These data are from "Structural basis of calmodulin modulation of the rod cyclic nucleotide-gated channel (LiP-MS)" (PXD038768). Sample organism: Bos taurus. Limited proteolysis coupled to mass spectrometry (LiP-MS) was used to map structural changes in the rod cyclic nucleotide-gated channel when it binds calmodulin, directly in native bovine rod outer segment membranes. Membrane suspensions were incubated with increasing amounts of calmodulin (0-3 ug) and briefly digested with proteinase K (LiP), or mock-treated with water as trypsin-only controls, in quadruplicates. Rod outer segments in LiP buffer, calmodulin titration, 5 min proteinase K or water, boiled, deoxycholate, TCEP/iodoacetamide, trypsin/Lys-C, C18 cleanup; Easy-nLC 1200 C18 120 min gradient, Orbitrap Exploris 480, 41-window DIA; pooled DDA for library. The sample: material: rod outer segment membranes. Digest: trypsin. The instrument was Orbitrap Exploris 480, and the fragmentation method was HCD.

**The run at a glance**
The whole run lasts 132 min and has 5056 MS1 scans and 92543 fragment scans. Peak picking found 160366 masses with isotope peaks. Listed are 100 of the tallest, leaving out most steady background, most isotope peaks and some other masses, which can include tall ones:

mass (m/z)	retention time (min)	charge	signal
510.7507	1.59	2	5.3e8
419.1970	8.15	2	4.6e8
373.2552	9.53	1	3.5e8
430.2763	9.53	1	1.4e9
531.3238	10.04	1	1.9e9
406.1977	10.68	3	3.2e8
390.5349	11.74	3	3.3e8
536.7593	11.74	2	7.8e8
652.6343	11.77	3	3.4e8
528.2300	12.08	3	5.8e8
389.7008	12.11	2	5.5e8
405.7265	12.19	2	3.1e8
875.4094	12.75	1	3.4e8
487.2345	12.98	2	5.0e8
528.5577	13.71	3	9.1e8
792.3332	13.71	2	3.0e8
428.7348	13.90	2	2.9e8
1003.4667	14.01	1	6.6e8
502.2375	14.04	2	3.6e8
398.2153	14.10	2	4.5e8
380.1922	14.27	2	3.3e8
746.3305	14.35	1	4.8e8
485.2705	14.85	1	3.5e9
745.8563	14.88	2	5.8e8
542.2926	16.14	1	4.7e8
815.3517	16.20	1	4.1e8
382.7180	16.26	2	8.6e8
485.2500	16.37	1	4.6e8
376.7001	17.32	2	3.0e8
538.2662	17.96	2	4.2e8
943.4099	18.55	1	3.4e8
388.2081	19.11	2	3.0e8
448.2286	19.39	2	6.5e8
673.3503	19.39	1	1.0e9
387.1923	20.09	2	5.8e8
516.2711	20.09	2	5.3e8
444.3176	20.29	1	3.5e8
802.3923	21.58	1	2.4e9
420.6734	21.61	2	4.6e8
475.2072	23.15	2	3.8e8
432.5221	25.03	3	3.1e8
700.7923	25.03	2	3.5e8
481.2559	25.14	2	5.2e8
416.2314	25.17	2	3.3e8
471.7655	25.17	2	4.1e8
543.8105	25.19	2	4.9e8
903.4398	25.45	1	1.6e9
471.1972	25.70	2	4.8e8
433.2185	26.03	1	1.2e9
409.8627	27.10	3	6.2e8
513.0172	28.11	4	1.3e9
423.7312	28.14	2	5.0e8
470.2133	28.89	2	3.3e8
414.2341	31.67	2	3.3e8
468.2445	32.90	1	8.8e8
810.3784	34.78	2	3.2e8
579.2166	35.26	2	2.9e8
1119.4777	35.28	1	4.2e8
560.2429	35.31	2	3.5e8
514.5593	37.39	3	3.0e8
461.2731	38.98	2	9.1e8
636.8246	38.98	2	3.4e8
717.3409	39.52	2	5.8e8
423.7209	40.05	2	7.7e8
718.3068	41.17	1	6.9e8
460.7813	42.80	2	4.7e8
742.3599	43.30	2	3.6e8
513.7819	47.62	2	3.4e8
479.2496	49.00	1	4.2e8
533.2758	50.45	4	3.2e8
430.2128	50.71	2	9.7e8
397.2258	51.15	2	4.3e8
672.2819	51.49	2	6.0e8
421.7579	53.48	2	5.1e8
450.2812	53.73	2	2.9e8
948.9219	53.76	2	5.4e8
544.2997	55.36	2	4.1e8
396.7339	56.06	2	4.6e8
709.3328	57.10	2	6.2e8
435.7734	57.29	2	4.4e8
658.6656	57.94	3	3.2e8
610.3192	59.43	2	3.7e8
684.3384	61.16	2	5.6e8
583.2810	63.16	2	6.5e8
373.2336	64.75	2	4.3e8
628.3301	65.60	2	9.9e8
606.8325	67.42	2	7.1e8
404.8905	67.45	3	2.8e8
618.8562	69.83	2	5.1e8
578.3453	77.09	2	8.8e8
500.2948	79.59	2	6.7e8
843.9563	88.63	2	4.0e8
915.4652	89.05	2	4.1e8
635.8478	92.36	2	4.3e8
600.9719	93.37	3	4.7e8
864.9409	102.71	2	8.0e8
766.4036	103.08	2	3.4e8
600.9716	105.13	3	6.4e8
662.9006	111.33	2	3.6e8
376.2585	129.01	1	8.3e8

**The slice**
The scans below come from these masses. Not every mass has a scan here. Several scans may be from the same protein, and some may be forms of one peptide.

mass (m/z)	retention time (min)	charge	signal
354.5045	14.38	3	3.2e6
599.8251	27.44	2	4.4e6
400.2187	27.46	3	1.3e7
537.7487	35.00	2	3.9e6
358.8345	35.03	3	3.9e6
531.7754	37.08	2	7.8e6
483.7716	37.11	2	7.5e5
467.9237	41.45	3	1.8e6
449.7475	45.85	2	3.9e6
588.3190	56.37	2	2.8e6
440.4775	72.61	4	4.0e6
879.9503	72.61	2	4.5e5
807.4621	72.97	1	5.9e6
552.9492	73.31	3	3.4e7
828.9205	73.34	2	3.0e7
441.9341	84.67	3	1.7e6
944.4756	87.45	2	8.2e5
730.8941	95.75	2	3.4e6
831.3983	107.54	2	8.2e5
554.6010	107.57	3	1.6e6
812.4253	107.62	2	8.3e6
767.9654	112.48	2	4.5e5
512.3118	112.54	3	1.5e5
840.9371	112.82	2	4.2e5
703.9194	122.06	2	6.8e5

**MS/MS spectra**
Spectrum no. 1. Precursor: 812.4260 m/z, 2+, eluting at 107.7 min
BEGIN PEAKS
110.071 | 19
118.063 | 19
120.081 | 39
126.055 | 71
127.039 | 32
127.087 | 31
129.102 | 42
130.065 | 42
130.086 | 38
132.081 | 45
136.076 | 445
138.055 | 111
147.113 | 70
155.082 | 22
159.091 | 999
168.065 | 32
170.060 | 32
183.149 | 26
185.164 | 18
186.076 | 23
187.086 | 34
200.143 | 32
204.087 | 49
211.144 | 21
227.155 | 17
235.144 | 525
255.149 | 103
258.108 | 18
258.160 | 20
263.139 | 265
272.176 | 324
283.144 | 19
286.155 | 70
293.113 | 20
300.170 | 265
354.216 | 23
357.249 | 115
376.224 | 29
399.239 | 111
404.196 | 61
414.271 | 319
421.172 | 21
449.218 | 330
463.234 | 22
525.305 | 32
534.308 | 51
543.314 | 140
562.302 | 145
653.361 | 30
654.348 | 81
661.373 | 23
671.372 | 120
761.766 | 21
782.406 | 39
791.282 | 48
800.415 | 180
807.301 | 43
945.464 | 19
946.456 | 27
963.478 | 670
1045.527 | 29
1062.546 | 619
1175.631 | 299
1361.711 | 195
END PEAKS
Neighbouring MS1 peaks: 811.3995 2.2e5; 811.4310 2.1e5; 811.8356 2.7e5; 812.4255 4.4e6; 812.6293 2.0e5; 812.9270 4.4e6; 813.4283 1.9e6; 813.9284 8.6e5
Assignments:
y1 +K: 147.113
y3 +PL: 357.249
y4 +G: 414.271
y5 +E: 543.314
y6 +Q: 671.372
y7 +E: 800.415
y8 +Y: 963.478
y9 +V: 1062.546
y10 +L: 1175.631
y11 +W: 1361.711
b2 +YV: 263.139
b3 +W: 449.218
b4 +L: 562.302
b5 +V: 661.373
y1-H2O: 129.102
y1-NH3: 130.086
y5-H2O: 525.305
y6-H2O: 653.361
y6-NH3: 654.348
y7-H2O: 782.406
y8-H2O: 945.464
y8-NH3: 946.456
y9-NH3: 1045.527
a2: 235.144
a4: 534.308
int(GP-CO): 127.087
int(GP): 155.082
int(PL-CO): 183.149
int(PL): 211.144
int(EQ): 258.108
int(VW-CO): 258.160
int(WL-CO): 272.176
int(VW): 286.155
int(YE): 293.113
int(WL): 300.170
int(LVY): 376.224
int(VWL): 399.239
int(YEQ): 421.172
imm Y: 136.076
imm W: 159.091
Proposed sequence: YVWLVYEQEGPLK (very strong)

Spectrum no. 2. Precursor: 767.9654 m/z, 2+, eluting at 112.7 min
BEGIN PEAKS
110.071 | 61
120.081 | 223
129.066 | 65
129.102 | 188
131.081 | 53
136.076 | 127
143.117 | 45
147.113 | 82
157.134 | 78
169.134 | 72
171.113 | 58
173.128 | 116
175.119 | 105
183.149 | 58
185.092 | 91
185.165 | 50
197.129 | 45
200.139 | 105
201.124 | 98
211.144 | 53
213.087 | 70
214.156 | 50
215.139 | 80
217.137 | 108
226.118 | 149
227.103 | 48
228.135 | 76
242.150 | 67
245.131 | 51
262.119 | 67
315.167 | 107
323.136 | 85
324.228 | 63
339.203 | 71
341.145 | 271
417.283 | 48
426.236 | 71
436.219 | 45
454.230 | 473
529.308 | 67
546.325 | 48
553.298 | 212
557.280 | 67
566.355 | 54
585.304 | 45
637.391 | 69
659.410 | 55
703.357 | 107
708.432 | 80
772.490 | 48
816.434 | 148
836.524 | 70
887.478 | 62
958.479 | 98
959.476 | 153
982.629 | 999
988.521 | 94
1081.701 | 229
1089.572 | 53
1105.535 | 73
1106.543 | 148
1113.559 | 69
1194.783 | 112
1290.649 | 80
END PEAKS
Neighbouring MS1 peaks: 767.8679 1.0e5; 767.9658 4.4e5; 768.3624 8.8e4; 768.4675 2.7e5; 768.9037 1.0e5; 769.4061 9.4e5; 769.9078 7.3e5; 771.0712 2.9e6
Assignments:
y1 +K: 147.113
y4 +AAK: 417.283
y5 +E: 546.325
y6 +I: 659.410
y7 +L: 772.490
y9 +PI: 982.629
y10 +V: 1081.701
y11 +L: 1194.783
b2 +DP: 213.087
b3 +Q: 341.145
b4 +L: 454.230
b5 +V: 553.298
y1-H2O: 129.102
b3-H2O: 323.136
b4-H2O: 436.219
a2: 185.092
a4: 426.236
int(VP-CO): 169.134
int(PI-CO): 183.149
int(VP): 197.129
int(AK): 200.139
int(PI): 211.144
int(QL-CO): 214.156
int(PQ): 226.118
int(QL): 242.150
int(PIL): 324.228
int(PQL): 339.203
int(PILIE): 566.355
int(PILIEA): 637.391
Proposed sequence: DPQLVPILIEAAKK (very strong)

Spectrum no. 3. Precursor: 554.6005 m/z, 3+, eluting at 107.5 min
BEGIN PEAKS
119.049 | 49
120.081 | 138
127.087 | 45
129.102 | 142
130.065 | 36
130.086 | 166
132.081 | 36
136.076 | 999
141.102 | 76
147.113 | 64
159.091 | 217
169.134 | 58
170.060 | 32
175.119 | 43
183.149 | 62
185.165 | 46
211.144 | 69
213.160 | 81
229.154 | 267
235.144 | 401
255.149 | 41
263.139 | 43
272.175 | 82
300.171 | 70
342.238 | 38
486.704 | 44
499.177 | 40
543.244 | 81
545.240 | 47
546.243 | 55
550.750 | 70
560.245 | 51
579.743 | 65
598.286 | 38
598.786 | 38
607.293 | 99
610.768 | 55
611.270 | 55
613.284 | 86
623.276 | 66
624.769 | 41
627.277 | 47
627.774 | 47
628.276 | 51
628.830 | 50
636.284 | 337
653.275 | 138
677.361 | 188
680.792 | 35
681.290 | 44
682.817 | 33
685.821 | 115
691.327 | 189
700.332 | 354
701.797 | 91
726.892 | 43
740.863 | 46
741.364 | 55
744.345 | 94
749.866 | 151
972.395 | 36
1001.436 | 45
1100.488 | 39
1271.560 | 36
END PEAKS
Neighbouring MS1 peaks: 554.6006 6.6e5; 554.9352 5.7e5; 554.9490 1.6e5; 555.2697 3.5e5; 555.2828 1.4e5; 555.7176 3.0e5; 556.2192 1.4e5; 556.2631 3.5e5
Compared with scan 1, the neutral mass is about 37.94 Da heavier. Shared peaks include scan 1's b2 and y1. Moved by the same mass: scan 1's y9 to 1100.488.
Assignments:
y1 +K: 147.113
y9: 1100.488
y9++: 550.750
y10++ +L: 607.293
y11++ +W: 700.332
y12++ +V: 749.866
b2 +YV: 263.139
y1-H2O: 129.102
y1-NH3: 130.086
y10-H2O++: 598.286
y11-H2O++: 691.327
y12-H2O++: 740.863
a2: 235.144
int(PL-CO): 183.149
int(LV-CO): 185.165
int(PL): 211.144
int(LV): 213.160
int(WL-CO): 272.175
int(WL): 300.171
imm Y: 136.076
imm W: 159.091
y10-H2O++ M+1: 598.786
y12-H2O++ M+1: 741.364
Proposed sequence: YVWLVYEQEGPLK, carrying a calcium ion in place of two protons (+37.947 Da) at an undetermined site (strong)

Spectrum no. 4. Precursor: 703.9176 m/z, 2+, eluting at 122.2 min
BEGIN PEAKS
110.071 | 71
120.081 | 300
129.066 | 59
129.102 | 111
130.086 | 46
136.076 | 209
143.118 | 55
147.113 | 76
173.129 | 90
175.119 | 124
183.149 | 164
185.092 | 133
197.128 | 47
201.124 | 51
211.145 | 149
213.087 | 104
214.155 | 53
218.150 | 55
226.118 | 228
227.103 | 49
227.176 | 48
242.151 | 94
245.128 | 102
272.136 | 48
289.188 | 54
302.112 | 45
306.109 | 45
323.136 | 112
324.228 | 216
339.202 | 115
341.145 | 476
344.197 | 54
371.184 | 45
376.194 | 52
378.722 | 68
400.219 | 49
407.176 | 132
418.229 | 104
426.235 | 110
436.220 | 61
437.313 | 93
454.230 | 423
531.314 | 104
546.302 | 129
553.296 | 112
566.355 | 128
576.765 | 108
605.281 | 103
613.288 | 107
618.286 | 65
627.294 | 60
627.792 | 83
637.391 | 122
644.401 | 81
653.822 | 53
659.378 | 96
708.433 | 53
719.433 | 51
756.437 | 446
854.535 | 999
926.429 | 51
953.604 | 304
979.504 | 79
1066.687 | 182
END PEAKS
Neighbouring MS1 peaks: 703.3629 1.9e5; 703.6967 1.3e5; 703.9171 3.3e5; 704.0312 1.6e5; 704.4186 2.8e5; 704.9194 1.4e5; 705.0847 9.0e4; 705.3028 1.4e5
Relative to scan 2, the neutral mass is about 128.10 Da lighter. Shared peaks include scan 2's b2, b3, b4, b5 and y1. Shifted by that mass: scan 2's y4 to 289.188 (y3 here), y5 to 418.229 (y4 here), y6 to 531.314 (y5 here), y7 to 644.401 (y6 here), y9 to 854.535 (y8 here).
Assignments:
y1 +K: 147.113
y2 +A: 218.150
y3 +A: 289.188
y4 +E: 418.229
y5 +I: 531.314
y6 +L: 644.401
y8 +PI: 854.535
y9 +V: 953.604
y10 +L: 1066.687
b2 +DP: 213.087
b3 +Q: 341.145
b4 +L: 454.230
b5 +V: 553.296
y1-H2O: 129.102
y1-NH3: 130.086
y2-NH3: 201.124
y4-H2O: 400.219
b3-H2O: 323.136
b4-H2O: 436.220
a2: 185.092
a4: 426.235
int(PI-CO): 183.149
int(VP): 197.128
int(PI): 211.145
int(QL-CO): 214.155
int(PQ): 226.118
int(IL): 227.176
int(QL): 242.151
int(PIL): 324.228
int(PQL): 339.202
int(PILI): 437.313
int(PILIE): 566.355
int(PILIEA): 637.391
Proposed sequence: DPQLVPILIEAAK (very strong)

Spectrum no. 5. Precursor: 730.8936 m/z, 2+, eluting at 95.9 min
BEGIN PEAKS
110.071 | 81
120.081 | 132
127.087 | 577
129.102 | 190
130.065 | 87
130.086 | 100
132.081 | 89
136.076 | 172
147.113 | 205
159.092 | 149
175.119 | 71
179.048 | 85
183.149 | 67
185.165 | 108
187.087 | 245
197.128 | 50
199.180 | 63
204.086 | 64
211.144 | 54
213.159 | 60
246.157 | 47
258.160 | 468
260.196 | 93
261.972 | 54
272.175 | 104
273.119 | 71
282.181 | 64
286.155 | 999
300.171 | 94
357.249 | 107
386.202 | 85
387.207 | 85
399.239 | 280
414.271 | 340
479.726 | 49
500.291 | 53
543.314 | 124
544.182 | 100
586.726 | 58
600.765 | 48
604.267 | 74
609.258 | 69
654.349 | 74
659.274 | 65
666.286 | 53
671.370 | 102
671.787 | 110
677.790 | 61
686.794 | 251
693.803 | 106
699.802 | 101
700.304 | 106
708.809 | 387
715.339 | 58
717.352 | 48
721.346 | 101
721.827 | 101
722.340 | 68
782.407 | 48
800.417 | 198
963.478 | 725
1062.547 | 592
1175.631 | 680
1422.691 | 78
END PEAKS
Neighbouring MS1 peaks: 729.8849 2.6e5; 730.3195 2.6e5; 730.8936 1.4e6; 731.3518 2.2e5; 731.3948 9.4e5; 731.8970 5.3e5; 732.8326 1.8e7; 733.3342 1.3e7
Relative to scan 1, the neutral mass is about 163.06 Da lighter. Shared peaks include that scan's y3, y4, y5, y6, y7, y8, y9 and y10. Shifted by that mass: scan 1's b3 to 286.155 (b2 here), b4 to 399.239 (b3 here).
Assignments:
y1 +K: 147.113
y2 +L: 260.196
y3 +P: 357.249
y4 +G: 414.271
y5 +E: 543.314
y6 +Q: 671.370
y7 +E: 800.417
y8 +Y: 963.478
y9 +V: 1062.547
y10 +L: 1175.631
b2 +VW: 286.155
b3 +L: 399.239
y1-H2O: 129.102
y1-NH3: 130.086
y6-NH3: 654.349
y7-H2O: 782.407
a2: 258.160
int(PL-CO): 183.149
int(LV-CO): 185.165
int(PL): 211.144
int(LV): 213.159
int(WL-CO): 272.175
int(WL): 300.171
imm Y: 136.076
imm W: 159.092
Proposed sequence: VWLVYEQEGPLK (very strong)

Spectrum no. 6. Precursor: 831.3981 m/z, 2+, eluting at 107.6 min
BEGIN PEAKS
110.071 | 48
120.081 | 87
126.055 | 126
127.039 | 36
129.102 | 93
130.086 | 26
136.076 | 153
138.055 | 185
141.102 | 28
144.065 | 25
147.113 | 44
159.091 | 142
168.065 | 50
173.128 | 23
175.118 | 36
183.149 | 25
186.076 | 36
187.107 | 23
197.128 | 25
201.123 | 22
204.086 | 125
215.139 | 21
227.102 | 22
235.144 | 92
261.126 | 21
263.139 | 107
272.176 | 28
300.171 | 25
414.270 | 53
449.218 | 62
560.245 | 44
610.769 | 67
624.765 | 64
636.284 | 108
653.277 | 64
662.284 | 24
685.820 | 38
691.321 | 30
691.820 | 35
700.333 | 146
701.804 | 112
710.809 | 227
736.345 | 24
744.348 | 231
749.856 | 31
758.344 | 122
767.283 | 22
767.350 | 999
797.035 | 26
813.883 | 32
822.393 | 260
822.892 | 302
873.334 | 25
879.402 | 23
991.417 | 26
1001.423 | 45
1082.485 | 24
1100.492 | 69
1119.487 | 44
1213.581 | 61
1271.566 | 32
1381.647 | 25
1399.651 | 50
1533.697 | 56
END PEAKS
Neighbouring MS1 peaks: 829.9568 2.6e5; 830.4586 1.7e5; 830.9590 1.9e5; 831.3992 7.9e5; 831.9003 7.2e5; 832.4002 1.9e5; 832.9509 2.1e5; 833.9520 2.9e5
The same neutral mass as scan 3, at another charge and at about the same time. Recurring here: scan 3's b2, y1, y9, y11++ and y12++.
Assignments:
y1 +K: 147.113
y4 +GPL: 414.270
y8: 1001.423
y9 +V: 1100.492
y10 +L: 1213.581
y11 +W: 1399.651
y11++: 700.333
y12++ +V: 749.856
b2 +YV: 263.139
b3 +W: 449.218
b7: 991.417
b8 +Q: 1119.487
y1-H2O: 129.102
y1-NH3: 130.086
y9-H2O: 1082.485
y11-H2O: 1381.647
y11-H2O++: 691.321
y11-NH3++: 691.820
a2: 235.144
prec-H2O++: 822.393
prec-NH3++: 822.892
imm Y: 136.076
imm W: 159.091
Proposed sequence: YVWLVYEQEGPLK with a calcium ion in place of two protons (+37.947 Da) (unlocalised) (strong)

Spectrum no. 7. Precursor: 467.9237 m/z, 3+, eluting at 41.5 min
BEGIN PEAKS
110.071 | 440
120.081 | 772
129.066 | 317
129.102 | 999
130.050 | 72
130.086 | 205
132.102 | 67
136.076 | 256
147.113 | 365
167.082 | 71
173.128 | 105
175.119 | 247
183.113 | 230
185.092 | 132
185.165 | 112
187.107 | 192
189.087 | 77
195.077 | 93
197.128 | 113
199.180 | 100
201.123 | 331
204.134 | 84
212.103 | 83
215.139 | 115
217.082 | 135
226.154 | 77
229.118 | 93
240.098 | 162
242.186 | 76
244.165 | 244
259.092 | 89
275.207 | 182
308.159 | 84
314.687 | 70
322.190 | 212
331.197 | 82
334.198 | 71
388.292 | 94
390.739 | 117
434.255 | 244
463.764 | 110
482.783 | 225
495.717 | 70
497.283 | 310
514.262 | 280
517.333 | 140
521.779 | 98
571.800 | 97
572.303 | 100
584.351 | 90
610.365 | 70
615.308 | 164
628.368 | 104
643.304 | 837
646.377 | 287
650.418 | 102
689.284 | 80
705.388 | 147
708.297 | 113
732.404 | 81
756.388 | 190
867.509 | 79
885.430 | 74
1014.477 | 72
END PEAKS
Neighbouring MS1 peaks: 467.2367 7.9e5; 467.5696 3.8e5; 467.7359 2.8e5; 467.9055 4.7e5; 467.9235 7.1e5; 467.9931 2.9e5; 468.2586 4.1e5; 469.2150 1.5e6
Assignments:
y1 +K: 147.113
y2 +P: 244.165
y7++: 463.764
y9++ +TD: 571.800
y1-H2O: 129.102
y1-NH3: 130.086
y2-H2O: 226.154
a3: 331.197
imm H: 110.071
imm F: 120.081
y9++ M+1: 572.303
Proposed sequence: KETDFEHRIPK with an M+2 precursor (moderate)

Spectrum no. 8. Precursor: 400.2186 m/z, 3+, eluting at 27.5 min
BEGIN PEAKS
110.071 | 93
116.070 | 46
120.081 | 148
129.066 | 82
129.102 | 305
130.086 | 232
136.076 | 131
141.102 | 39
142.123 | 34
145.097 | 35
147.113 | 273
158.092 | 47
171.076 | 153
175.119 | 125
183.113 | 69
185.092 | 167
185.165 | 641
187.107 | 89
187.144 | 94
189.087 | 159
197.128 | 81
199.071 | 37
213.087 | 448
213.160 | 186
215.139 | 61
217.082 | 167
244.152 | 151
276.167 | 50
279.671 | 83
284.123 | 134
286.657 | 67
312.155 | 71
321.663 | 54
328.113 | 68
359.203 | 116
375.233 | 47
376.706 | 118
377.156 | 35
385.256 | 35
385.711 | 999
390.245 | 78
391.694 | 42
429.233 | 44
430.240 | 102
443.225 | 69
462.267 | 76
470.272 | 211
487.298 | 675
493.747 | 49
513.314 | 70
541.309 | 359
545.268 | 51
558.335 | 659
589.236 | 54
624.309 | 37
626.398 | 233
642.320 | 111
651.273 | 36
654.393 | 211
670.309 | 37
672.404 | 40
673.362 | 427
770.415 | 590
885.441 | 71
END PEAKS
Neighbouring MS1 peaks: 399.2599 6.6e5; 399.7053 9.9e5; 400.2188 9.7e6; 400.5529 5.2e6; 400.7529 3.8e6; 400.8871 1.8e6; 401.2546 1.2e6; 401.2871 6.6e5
Assignments:
y1 +K: 147.113
y3 +SR: 390.245
y4 +P: 487.298
y4++: 244.152
y5 +A: 558.335
y5++: 279.671
y6 +D: 673.362
y7 +P: 770.415
y7++: 385.711
y8 +D: 885.441
y8++: 443.225
y9++ +T: 493.747
b2 +VL: 213.160
b4 +TD: 429.233
y1-H2O: 129.102
y1-NH3: 130.086
y4-NH3: 470.272
y5-NH3: 541.309
y7-H2O++: 376.706
a2: 185.165
int(PS): 185.092
int(LT-CO): 187.144
int(TD-CO): 189.087
int(LT-H2O): 197.128
int(TD-H2O): 199.071
int(DP): 213.087
int(LT): 215.139
int(TD): 217.082
int(PDA): 284.123
int(DPD): 328.113
int(PDAPSR): 624.309
Proposed sequence: VLTDPDAPSRK (very strong)

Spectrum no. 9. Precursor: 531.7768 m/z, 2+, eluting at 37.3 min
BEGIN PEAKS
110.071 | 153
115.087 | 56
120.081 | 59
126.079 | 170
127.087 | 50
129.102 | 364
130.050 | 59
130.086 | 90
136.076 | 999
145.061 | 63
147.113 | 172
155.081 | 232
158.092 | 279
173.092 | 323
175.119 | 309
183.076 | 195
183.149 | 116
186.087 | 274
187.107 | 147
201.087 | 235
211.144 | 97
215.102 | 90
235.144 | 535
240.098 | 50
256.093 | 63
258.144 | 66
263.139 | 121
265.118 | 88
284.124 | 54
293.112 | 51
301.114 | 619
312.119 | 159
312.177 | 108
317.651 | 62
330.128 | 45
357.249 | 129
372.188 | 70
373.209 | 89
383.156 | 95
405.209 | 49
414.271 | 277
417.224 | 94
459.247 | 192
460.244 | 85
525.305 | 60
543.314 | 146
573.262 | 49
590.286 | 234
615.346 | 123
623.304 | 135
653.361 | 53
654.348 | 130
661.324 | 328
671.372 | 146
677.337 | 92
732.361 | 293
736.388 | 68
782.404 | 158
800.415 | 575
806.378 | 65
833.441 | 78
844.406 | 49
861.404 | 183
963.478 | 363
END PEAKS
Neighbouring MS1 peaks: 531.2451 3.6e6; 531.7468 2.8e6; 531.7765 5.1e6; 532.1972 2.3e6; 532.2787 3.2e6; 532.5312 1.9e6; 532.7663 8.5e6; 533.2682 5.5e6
Compared with scan 5, the neutral mass is about 398.23 Da lighter. The peaks in common include that scan's y1, y3, y4, y5, y6, y7 and y8.
Assignments:
y1 +K: 147.113
y3 +PL: 357.249
y4 +G: 414.271
y5 +E: 543.314
y6 +Q: 671.372
y7 +E: 800.415
y8 +Y: 963.478
b2 +VY: 263.139
y1-H2O: 129.102
y1-NH3: 130.086
y5-H2O: 525.305
y6-H2O: 653.361
y6-NH3: 654.348
y7-H2O: 782.404
a2: 235.144
int(EGP): 284.124
imm Y: 136.076
Proposed sequence: VYEQEGPLK (very strong)

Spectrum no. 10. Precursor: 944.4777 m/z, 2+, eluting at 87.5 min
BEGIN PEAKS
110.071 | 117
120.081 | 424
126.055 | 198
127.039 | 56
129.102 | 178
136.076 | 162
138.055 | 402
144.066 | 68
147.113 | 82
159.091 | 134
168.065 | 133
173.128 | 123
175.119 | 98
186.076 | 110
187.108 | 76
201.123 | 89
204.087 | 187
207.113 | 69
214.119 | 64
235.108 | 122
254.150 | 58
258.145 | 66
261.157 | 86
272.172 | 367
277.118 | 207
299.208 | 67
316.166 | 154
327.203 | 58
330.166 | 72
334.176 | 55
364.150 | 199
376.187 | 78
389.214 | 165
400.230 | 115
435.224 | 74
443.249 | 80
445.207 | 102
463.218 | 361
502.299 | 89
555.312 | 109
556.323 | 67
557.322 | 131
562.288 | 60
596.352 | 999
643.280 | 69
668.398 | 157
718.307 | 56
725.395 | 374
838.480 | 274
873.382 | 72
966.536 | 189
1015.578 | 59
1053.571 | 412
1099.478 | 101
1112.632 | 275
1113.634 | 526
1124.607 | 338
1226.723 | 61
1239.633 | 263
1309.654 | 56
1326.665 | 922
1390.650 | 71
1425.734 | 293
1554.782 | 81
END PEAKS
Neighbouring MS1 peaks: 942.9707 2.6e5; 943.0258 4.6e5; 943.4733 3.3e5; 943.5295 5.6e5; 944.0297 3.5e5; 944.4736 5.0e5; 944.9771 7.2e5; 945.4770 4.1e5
Assignments:
y1 +R: 175.119
y2 +P: 272.172
y3 +Q: 400.230
y5 +PV: 596.352
y6 +E: 725.395
y7 +L: 838.480
y8 +Q: 966.536
y9 +S: 1053.571
y10 +A: 1124.607
y11 +D: 1239.633
y12 +S: 1326.665
y13 +V: 1425.734
y14 +E: 1554.782
b2 +VS: 187.108
b3 +F: 334.176
b4 +E: 463.218
b5 +V: 562.288
b3-H2O: 316.166
b4-H2O: 445.207
a4: 435.224
int(SF-CO): 207.113
int(SF): 235.108
int(FE): 277.118
int(SFE): 364.150
int(FEV): 376.187
imm F: 120.081
Proposed sequence: VSFEVSDASQLEPVQPR (very strong)

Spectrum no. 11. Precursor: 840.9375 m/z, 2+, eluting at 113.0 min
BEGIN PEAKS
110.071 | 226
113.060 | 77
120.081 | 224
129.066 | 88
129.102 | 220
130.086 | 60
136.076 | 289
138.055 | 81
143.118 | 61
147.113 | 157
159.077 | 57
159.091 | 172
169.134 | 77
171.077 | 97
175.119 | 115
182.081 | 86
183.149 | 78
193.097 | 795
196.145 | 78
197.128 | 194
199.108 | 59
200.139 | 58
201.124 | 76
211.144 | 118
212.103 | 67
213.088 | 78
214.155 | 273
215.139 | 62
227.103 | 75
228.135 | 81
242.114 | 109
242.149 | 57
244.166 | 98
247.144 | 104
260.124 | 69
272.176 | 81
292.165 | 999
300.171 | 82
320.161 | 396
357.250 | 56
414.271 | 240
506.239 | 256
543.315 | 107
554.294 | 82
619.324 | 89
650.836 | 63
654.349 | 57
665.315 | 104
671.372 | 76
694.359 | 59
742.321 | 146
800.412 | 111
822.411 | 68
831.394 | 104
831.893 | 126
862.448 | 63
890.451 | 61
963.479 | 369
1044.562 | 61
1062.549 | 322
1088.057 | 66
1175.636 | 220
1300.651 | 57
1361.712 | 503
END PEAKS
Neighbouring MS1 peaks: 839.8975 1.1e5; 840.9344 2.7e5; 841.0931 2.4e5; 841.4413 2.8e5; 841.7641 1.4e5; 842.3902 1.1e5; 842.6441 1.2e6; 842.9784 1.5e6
Compared with scan 1, the neutral mass is about 57.02 Da heavier. Shared peaks include scan 1's y4, y5, y6, y7, y8, y9, y10 and y11. Moved by the same mass: that scan's b2 to 320.161, b3 to 506.239, b4 to 619.324.
Assignments:
y1 +K: 147.113
y3 +PL: 357.250
y4 +G: 414.271
y5 +E: 543.315
y6 +Q: 671.372
y7 +E: 800.412
y8 +Y: 963.479
y9 +V: 1062.549
y10 +L: 1175.636
y11 +W: 1361.712
b2 +[Carbamidomethyl]-YV: 320.161
b3 +W: 506.239
b4 +L: 619.324
y1-H2O: 129.102
y1-NH3: 130.086
y6-NH3: 654.349
a1: 193.097
a2: 292.165
int(PL-CO): 183.149
int(PL): 211.144
int(WL-CO): 272.176
int(WL): 300.171
imm Y: 136.076
imm W: 159.091
Proposed sequence: [Carbamidomethyl]-YVWLVYEQEGPLK (moderate)

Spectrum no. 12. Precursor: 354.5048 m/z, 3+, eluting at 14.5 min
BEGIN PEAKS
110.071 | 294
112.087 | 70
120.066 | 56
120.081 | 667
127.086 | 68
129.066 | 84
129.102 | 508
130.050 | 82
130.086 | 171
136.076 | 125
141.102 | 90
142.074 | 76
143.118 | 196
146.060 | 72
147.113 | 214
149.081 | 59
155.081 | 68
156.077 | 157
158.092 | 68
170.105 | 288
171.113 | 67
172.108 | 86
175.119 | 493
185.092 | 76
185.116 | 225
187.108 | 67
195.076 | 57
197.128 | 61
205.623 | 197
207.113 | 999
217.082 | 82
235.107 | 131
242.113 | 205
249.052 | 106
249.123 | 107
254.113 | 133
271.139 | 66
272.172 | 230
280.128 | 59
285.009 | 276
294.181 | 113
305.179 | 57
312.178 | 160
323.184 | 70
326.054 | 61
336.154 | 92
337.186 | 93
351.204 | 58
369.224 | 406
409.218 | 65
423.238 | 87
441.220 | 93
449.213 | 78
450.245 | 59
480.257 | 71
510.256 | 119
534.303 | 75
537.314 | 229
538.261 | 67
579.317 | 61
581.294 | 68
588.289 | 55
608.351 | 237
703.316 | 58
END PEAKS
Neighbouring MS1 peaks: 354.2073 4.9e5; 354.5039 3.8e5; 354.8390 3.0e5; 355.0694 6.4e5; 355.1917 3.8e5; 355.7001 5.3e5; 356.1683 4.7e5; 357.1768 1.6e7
Assignments:
y1 +R: 175.119
y2 +H: 312.178
y3 +E: 441.220
y4 +F: 588.289
y5 +D: 703.316
y1-NH3: 158.092
imm H: 110.071
imm R-NH3: 112.087
imm F: 120.081
Proposed sequence: KETDFEHR (very strong)

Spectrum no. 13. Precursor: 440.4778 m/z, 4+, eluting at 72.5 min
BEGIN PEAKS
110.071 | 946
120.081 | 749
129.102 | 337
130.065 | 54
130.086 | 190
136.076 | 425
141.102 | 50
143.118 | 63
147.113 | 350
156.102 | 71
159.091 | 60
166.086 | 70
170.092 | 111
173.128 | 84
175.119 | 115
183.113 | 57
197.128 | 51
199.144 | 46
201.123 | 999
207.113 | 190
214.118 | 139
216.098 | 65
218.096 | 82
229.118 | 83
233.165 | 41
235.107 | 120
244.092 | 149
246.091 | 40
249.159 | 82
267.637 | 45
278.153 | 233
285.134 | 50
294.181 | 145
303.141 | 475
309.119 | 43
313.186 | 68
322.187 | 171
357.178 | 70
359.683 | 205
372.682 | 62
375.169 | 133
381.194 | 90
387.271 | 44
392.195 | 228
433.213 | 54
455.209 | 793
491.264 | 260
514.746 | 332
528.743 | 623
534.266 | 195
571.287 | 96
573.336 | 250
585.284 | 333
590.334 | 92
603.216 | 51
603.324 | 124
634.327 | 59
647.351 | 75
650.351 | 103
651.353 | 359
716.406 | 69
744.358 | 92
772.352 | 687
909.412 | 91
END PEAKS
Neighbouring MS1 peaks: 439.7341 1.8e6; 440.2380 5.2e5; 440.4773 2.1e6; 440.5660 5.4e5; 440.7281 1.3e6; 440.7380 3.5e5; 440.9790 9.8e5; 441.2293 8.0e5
Assignments:
y1 +K: 147.113
y2 +M: 278.153
y3 +N: 392.195
y4 +V: 491.264
y5 +V: 590.334
b5: 772.352
b6 +H: 909.412
b6++: 455.209
b7++ +F: 528.743
b8++ +L: 585.284
y1-H2O: 129.102
y1-NH3: 130.086
y3-NH3: 375.169
b2-NH3: 303.141
a5: 744.358
int(VV): 199.144
int(VN): 214.118
int(NM-CO): 218.096
int(NM): 246.091
int(HF): 285.134
int(VVN): 313.186
imm H: 110.071
imm F: 120.081
imm Y: 136.076
imm W: 159.091
Proposed sequence: YREWHHFLVVNMK (very strong)

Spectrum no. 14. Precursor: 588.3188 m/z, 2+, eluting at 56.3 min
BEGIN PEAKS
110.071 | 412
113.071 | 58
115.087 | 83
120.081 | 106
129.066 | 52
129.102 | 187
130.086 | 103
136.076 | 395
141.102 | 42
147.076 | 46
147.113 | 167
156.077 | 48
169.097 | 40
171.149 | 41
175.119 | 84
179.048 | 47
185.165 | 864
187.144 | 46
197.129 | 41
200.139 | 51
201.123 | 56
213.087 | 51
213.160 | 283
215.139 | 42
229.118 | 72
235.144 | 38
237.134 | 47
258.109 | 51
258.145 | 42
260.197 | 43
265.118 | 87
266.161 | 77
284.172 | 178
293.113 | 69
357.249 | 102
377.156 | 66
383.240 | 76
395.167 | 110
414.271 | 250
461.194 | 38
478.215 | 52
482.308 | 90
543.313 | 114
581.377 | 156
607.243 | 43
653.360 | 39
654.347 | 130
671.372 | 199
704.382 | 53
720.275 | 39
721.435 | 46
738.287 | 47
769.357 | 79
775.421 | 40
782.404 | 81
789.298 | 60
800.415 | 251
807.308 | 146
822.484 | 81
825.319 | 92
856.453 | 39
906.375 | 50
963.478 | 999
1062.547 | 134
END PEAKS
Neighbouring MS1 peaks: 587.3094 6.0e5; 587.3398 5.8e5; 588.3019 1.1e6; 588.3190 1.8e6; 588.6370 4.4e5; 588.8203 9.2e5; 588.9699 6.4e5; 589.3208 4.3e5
Relative to scan 9, this peptide measures about 113.08 Da heavier. Shared peaks include that scan's y1, y3, y4, y5, y6, y7 and y8.
Assignments:
y1 +K: 147.113
y2 +L: 260.197
y3 +P: 357.249
y4 +G: 414.271
y5 +E: 543.313
y6 +Q: 671.372
y7 +E: 800.415
y8 +Y: 963.478
y9 +V: 1062.547
b2 +LV: 213.160
y1-H2O: 129.102
y1-NH3: 130.086
y6-H2O: 653.360
y6-NH3: 654.347
y7-H2O: 782.404
a2: 185.165
int(EQ): 258.109
int(YE-CO): 265.118
int(YE): 293.113
imm Y: 136.076
Proposed sequence: LVYEQEGPLK (very strong)

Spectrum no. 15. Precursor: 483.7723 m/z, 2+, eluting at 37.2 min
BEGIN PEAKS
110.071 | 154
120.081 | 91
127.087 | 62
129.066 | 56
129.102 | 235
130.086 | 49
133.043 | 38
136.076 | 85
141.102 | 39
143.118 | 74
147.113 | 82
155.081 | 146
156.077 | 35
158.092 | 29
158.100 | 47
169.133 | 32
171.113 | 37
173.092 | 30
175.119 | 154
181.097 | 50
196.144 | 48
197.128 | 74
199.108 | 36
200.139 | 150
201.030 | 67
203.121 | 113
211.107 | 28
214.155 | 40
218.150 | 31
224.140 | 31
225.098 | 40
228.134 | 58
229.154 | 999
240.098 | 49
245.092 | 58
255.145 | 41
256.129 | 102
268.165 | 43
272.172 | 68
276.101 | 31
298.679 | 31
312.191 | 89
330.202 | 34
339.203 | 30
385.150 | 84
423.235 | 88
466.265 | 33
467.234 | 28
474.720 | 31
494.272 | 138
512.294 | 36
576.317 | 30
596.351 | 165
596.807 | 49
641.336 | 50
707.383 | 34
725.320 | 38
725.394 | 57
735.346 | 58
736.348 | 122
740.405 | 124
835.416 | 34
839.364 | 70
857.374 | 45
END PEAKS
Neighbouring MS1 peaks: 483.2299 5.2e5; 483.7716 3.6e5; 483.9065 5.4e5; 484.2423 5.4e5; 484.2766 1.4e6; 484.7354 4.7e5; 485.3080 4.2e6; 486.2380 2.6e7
Compared with scan 10, the neutral mass is about 921.41 Da lighter. Shared peaks include scan 10's y1, y2, y5 and y6.
Assignments:
y1 +R: 175.119
y2 +P: 272.172
y5 +PVQ: 596.351
y5++: 298.679
y6 +E: 725.394
y1-NH3: 158.092
y2-NH3: 255.145
y6-H2O: 707.383
b2-H2O: 224.140
a2: 214.155
Proposed sequence: QLEPVQPR (moderate)

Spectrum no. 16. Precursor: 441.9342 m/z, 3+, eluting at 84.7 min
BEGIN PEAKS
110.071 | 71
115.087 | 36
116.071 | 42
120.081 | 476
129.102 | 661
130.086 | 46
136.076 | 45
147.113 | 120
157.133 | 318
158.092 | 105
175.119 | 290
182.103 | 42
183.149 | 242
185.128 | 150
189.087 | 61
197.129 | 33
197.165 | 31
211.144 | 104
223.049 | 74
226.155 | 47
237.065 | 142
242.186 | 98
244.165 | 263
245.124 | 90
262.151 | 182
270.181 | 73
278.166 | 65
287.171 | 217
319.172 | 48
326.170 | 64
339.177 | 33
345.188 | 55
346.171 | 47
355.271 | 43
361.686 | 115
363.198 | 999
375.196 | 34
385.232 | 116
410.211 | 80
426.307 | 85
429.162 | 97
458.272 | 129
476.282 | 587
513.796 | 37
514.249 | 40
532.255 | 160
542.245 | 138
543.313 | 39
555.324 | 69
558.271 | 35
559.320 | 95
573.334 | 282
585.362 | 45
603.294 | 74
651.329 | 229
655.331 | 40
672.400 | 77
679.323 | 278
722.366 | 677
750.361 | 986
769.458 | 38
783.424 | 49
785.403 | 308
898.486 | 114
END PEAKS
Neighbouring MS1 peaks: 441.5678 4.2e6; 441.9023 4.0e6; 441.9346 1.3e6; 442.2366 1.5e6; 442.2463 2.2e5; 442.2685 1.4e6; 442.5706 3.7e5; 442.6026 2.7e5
Assignments:
y1 +K: 147.113
y2 +P: 244.165
y7: 785.403
y8 +L: 898.486
y9++ +K: 513.796
b2 +LA: 185.128
b4 +IK: 426.307
y1-H2O: 129.102
y1-NH3: 130.086
y2-H2O: 226.155
a2: 157.133
Proposed sequence: LAIKLPDSEIPK (very strong)

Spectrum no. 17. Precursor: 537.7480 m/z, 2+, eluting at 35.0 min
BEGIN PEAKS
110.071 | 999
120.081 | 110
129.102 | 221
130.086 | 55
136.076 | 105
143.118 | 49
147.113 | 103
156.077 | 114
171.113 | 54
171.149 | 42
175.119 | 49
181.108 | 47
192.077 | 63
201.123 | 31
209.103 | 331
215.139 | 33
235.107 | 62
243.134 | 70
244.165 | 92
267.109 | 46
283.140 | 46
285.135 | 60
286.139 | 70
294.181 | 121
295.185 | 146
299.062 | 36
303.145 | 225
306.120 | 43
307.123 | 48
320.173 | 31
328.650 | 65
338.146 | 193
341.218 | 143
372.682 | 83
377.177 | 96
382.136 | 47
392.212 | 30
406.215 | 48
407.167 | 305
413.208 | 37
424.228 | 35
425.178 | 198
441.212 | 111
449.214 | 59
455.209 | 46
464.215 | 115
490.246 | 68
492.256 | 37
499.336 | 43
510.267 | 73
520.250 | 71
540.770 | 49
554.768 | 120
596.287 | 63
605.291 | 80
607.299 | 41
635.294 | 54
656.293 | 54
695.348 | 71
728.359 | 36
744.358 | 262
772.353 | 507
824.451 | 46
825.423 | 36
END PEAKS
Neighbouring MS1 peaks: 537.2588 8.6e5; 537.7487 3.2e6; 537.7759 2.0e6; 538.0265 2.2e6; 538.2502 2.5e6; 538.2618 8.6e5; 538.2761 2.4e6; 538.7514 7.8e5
Assignments:
y2 +HF: 303.145
b2 +YR: 320.173
b3 +E: 449.214
b4 +W: 635.294
b5 +H: 772.353
b6++ +H: 455.209
y2-H2O: 285.135
a4: 607.299
a5: 744.358
imm H: 110.071
imm F: 120.081
imm Y: 136.076
Proposed sequence: YREWHHF (strong)

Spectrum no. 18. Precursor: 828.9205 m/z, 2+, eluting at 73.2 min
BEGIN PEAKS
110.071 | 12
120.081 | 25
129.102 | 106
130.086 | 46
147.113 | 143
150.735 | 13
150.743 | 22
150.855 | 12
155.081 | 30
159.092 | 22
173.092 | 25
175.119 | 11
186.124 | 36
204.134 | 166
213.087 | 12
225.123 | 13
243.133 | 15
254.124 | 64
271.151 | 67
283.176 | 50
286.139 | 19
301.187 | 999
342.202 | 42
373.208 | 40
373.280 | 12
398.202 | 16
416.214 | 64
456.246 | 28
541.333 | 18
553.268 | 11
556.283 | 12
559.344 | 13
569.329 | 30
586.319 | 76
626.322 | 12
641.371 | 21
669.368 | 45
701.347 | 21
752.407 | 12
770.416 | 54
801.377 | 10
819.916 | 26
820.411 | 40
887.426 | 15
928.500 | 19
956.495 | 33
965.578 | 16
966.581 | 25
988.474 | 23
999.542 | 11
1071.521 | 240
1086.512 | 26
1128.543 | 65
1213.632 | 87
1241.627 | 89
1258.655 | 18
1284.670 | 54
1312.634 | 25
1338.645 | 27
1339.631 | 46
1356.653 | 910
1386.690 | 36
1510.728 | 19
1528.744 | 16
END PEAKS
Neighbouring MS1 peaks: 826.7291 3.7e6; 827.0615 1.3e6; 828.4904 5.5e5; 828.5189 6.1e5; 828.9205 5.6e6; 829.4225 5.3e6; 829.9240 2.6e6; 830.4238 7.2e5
Assignments:
y1 +K: 147.113
y2 +G: 204.134
y3 +P: 301.187
y4 +D: 416.214
y6 +GL: 586.319
y7 +D: 701.347
y8 +W: 887.426
y9 +T: 988.474
y13: 1386.690
b2 +NR: 271.151
b5 +PTS: 556.283
b6 +I: 669.368
b7 +T: 770.416
b8 +W: 956.495
b9 +D: 1071.521
b10 +G: 1128.543
b11 +L: 1241.627
b12 +D: 1356.653
b14 +PG: 1510.728
y1-H2O: 129.102
y1-NH3: 130.086
y2-H2O: 186.124
y3-H2O: 283.176
y4-H2O: 398.202
b2-NH3: 254.124
b7-H2O: 752.407
b12-H2O: 1338.645
b12-NH3: 1339.631
a6: 641.371
a8: 928.500
a11: 1213.632
prec-H2O++: 819.916
prec-NH3++: 820.411
int(PG): 155.081
int(DP): 213.087
int(PTS): 286.139
imm W: 159.092
Proposed sequence: NRPTSITWDGLDPGK (very strong)

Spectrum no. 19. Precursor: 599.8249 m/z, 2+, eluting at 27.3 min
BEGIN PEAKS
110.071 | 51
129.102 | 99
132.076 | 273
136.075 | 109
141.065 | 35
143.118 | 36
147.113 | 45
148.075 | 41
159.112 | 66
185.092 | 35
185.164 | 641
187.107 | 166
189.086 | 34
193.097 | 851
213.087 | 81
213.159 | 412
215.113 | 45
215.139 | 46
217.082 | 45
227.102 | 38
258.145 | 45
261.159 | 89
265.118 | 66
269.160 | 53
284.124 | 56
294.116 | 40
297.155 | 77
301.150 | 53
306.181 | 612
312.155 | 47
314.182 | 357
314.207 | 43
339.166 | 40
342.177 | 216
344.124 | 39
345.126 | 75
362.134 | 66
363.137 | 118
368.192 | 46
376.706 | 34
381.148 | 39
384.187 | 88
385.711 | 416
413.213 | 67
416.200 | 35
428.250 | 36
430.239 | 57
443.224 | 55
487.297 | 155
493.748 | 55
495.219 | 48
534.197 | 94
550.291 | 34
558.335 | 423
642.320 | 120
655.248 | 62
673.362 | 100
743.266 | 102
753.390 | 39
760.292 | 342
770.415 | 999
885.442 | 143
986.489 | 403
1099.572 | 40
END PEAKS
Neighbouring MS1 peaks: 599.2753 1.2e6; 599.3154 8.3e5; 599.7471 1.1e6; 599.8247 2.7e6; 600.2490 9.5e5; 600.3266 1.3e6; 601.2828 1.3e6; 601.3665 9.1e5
Same neutral mass as scan 8, at another charge and at about the same time. Shared peaks include scan 8's y4, y5, y6, y7, y7++, y8, y8++ and y9++.
Assignments:
y1 +K: 147.113
y4 +PSR: 487.297
y5 +A: 558.335
y6 +D: 673.362
y7 +P: 770.415
y7++: 385.711
y8 +D: 885.442
y8++: 443.224
y9 +T: 986.489
y9++: 493.748
y10 +L: 1099.572
y10++: 550.291
b2 +VL: 213.159
b3 +T: 314.207
y1-H2O: 129.102
y7-NH3: 753.390
y7-H2O++: 376.706
a2: 185.164
int(PS): 185.092
int(TD-CO): 189.086
int(DP): 213.087
int(LT): 215.139
int(TD): 217.082
int(PDA): 284.124
Proposed sequence: VLTDPDAPSRK (very strong)

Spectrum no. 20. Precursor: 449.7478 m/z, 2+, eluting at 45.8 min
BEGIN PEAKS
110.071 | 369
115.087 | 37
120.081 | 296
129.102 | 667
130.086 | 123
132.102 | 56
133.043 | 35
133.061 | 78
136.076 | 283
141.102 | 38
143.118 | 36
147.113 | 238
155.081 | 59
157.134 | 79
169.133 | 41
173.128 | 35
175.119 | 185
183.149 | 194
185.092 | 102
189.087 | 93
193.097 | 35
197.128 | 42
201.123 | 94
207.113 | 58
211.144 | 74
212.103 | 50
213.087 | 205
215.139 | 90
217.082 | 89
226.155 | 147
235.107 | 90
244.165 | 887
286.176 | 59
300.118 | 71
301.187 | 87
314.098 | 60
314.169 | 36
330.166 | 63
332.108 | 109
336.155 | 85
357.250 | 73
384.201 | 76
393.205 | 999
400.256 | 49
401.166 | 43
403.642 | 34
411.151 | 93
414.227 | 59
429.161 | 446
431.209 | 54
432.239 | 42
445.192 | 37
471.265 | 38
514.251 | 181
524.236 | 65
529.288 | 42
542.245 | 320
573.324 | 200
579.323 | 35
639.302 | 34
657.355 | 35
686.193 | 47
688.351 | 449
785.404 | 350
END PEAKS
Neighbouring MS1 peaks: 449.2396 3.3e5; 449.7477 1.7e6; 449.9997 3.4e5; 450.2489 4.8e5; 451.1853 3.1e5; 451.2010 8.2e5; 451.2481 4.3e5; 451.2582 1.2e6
Relative to scan 16, the neutral mass is about 425.30 Da lighter. The peaks in common include scan 16's y1, y2 and y7.
Assignments:
y1 +K: 147.113
y2 +P: 244.165
y3 +I: 357.250
y5 +SE: 573.324
y6 +D: 688.351
y7 +P: 785.404
y7++: 393.205
b2 +LP: 211.144
b5 +DSE: 542.245
y1-H2O: 129.102
y1-NH3: 130.086
y2-H2O: 226.155
y7-H2O++: 384.201
b5-H2O: 524.236
a2: 183.149
a5: 514.251
int(PD-CO): 185.092
int(SE-CO): 189.087
int(PD): 213.087
int(SE): 217.082
int(PDS): 300.118
int(DSE-H2O): 314.098
int(SEI): 330.166
int(DSE): 332.108
int(PDSE): 429.161
int(DSEI): 445.192
int(PDSEIP): 639.302
Proposed sequence: LPDSEIPK (very strong)

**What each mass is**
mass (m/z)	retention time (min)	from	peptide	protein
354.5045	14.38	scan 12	KETDFEHR	PFKP
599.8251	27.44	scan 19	VLTDPDAPSRK	PEBP1
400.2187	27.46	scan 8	VLTDPDAPSRK	PEBP1
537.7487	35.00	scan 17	YREWHHF	PEBP1
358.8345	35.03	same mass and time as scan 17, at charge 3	YREWHHF	PEBP1
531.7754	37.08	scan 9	VYEQEGPLK	PEBP1
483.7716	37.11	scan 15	QLEPVQPR (uncertain)	PFKP, if the peptide is right
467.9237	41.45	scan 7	KETDFEHRIPK with an M+2 precursor (uncertain)	PFKP, if the peptide is right
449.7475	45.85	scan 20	LPDSEIPK	PFKP
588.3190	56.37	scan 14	LVYEQEGPLK	PEBP1
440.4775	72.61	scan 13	YREWHHFLVVNMK	PEBP1
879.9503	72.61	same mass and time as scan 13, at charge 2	YREWHHFLVVNMK	PEBP1
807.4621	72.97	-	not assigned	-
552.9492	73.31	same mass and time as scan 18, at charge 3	NRPTSITWDGLDPGK	PEBP1
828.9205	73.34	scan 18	NRPTSITWDGLDPGK	PEBP1
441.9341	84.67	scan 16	LAIKLPDSEIPK	PFKP
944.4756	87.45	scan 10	VSFEVSDASQLEPVQPR	PFKP
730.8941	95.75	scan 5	VWLVYEQEGPLK	PEBP1
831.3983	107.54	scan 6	YVWLVYEQEGPLK + a calcium ion in place of two protons (+37.947 Da) (site open)	PEBP1
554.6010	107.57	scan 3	YVWLVYEQEGPLK with a calcium ion in place of two protons (+37.947 Da); the site is not settled	PEBP1
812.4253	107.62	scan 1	YVWLVYEQEGPLK	PEBP1
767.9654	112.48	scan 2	DPQLVPILIEAAKK	NSDHL
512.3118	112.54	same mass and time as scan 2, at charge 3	DPQLVPILIEAAKK	NSDHL
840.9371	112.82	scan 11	[Carbamidomethyl]-YVWLVYEQEGPLK (uncertain)	PEBP1, if the peptide is right
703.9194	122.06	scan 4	DPQLVPILIEAAK	NSDHL

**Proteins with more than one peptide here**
- Scans 1, 3, 5, 6, 8, 9, 13, 14, 17, 18 and 19: 8 peptides of Phosphatidylethanolamine-binding protein 1 (PEBP1, P13696). These scans cover residues 48-62, 67-77, 81-93 and 120-132 of its 187 residues. Scan 11 may belong here too.
- Scans 2 and 4: 2 peptides of Sterol-4-alpha-carboxylate 3-dehydrogenase, decarboxylating (NSDHL, Q3ZBE9). These scans cover residues 191-204 of its 356 residues.
- Scans 10, 12, 16 and 20: 4 peptides of ATP-dependent 6-phosphofructokinase (PFKP, E1BCW3). These scans cover residues 516-527, 856-863 and 885-901 of its 909 residues. Scans 7 and 15 may belong here too.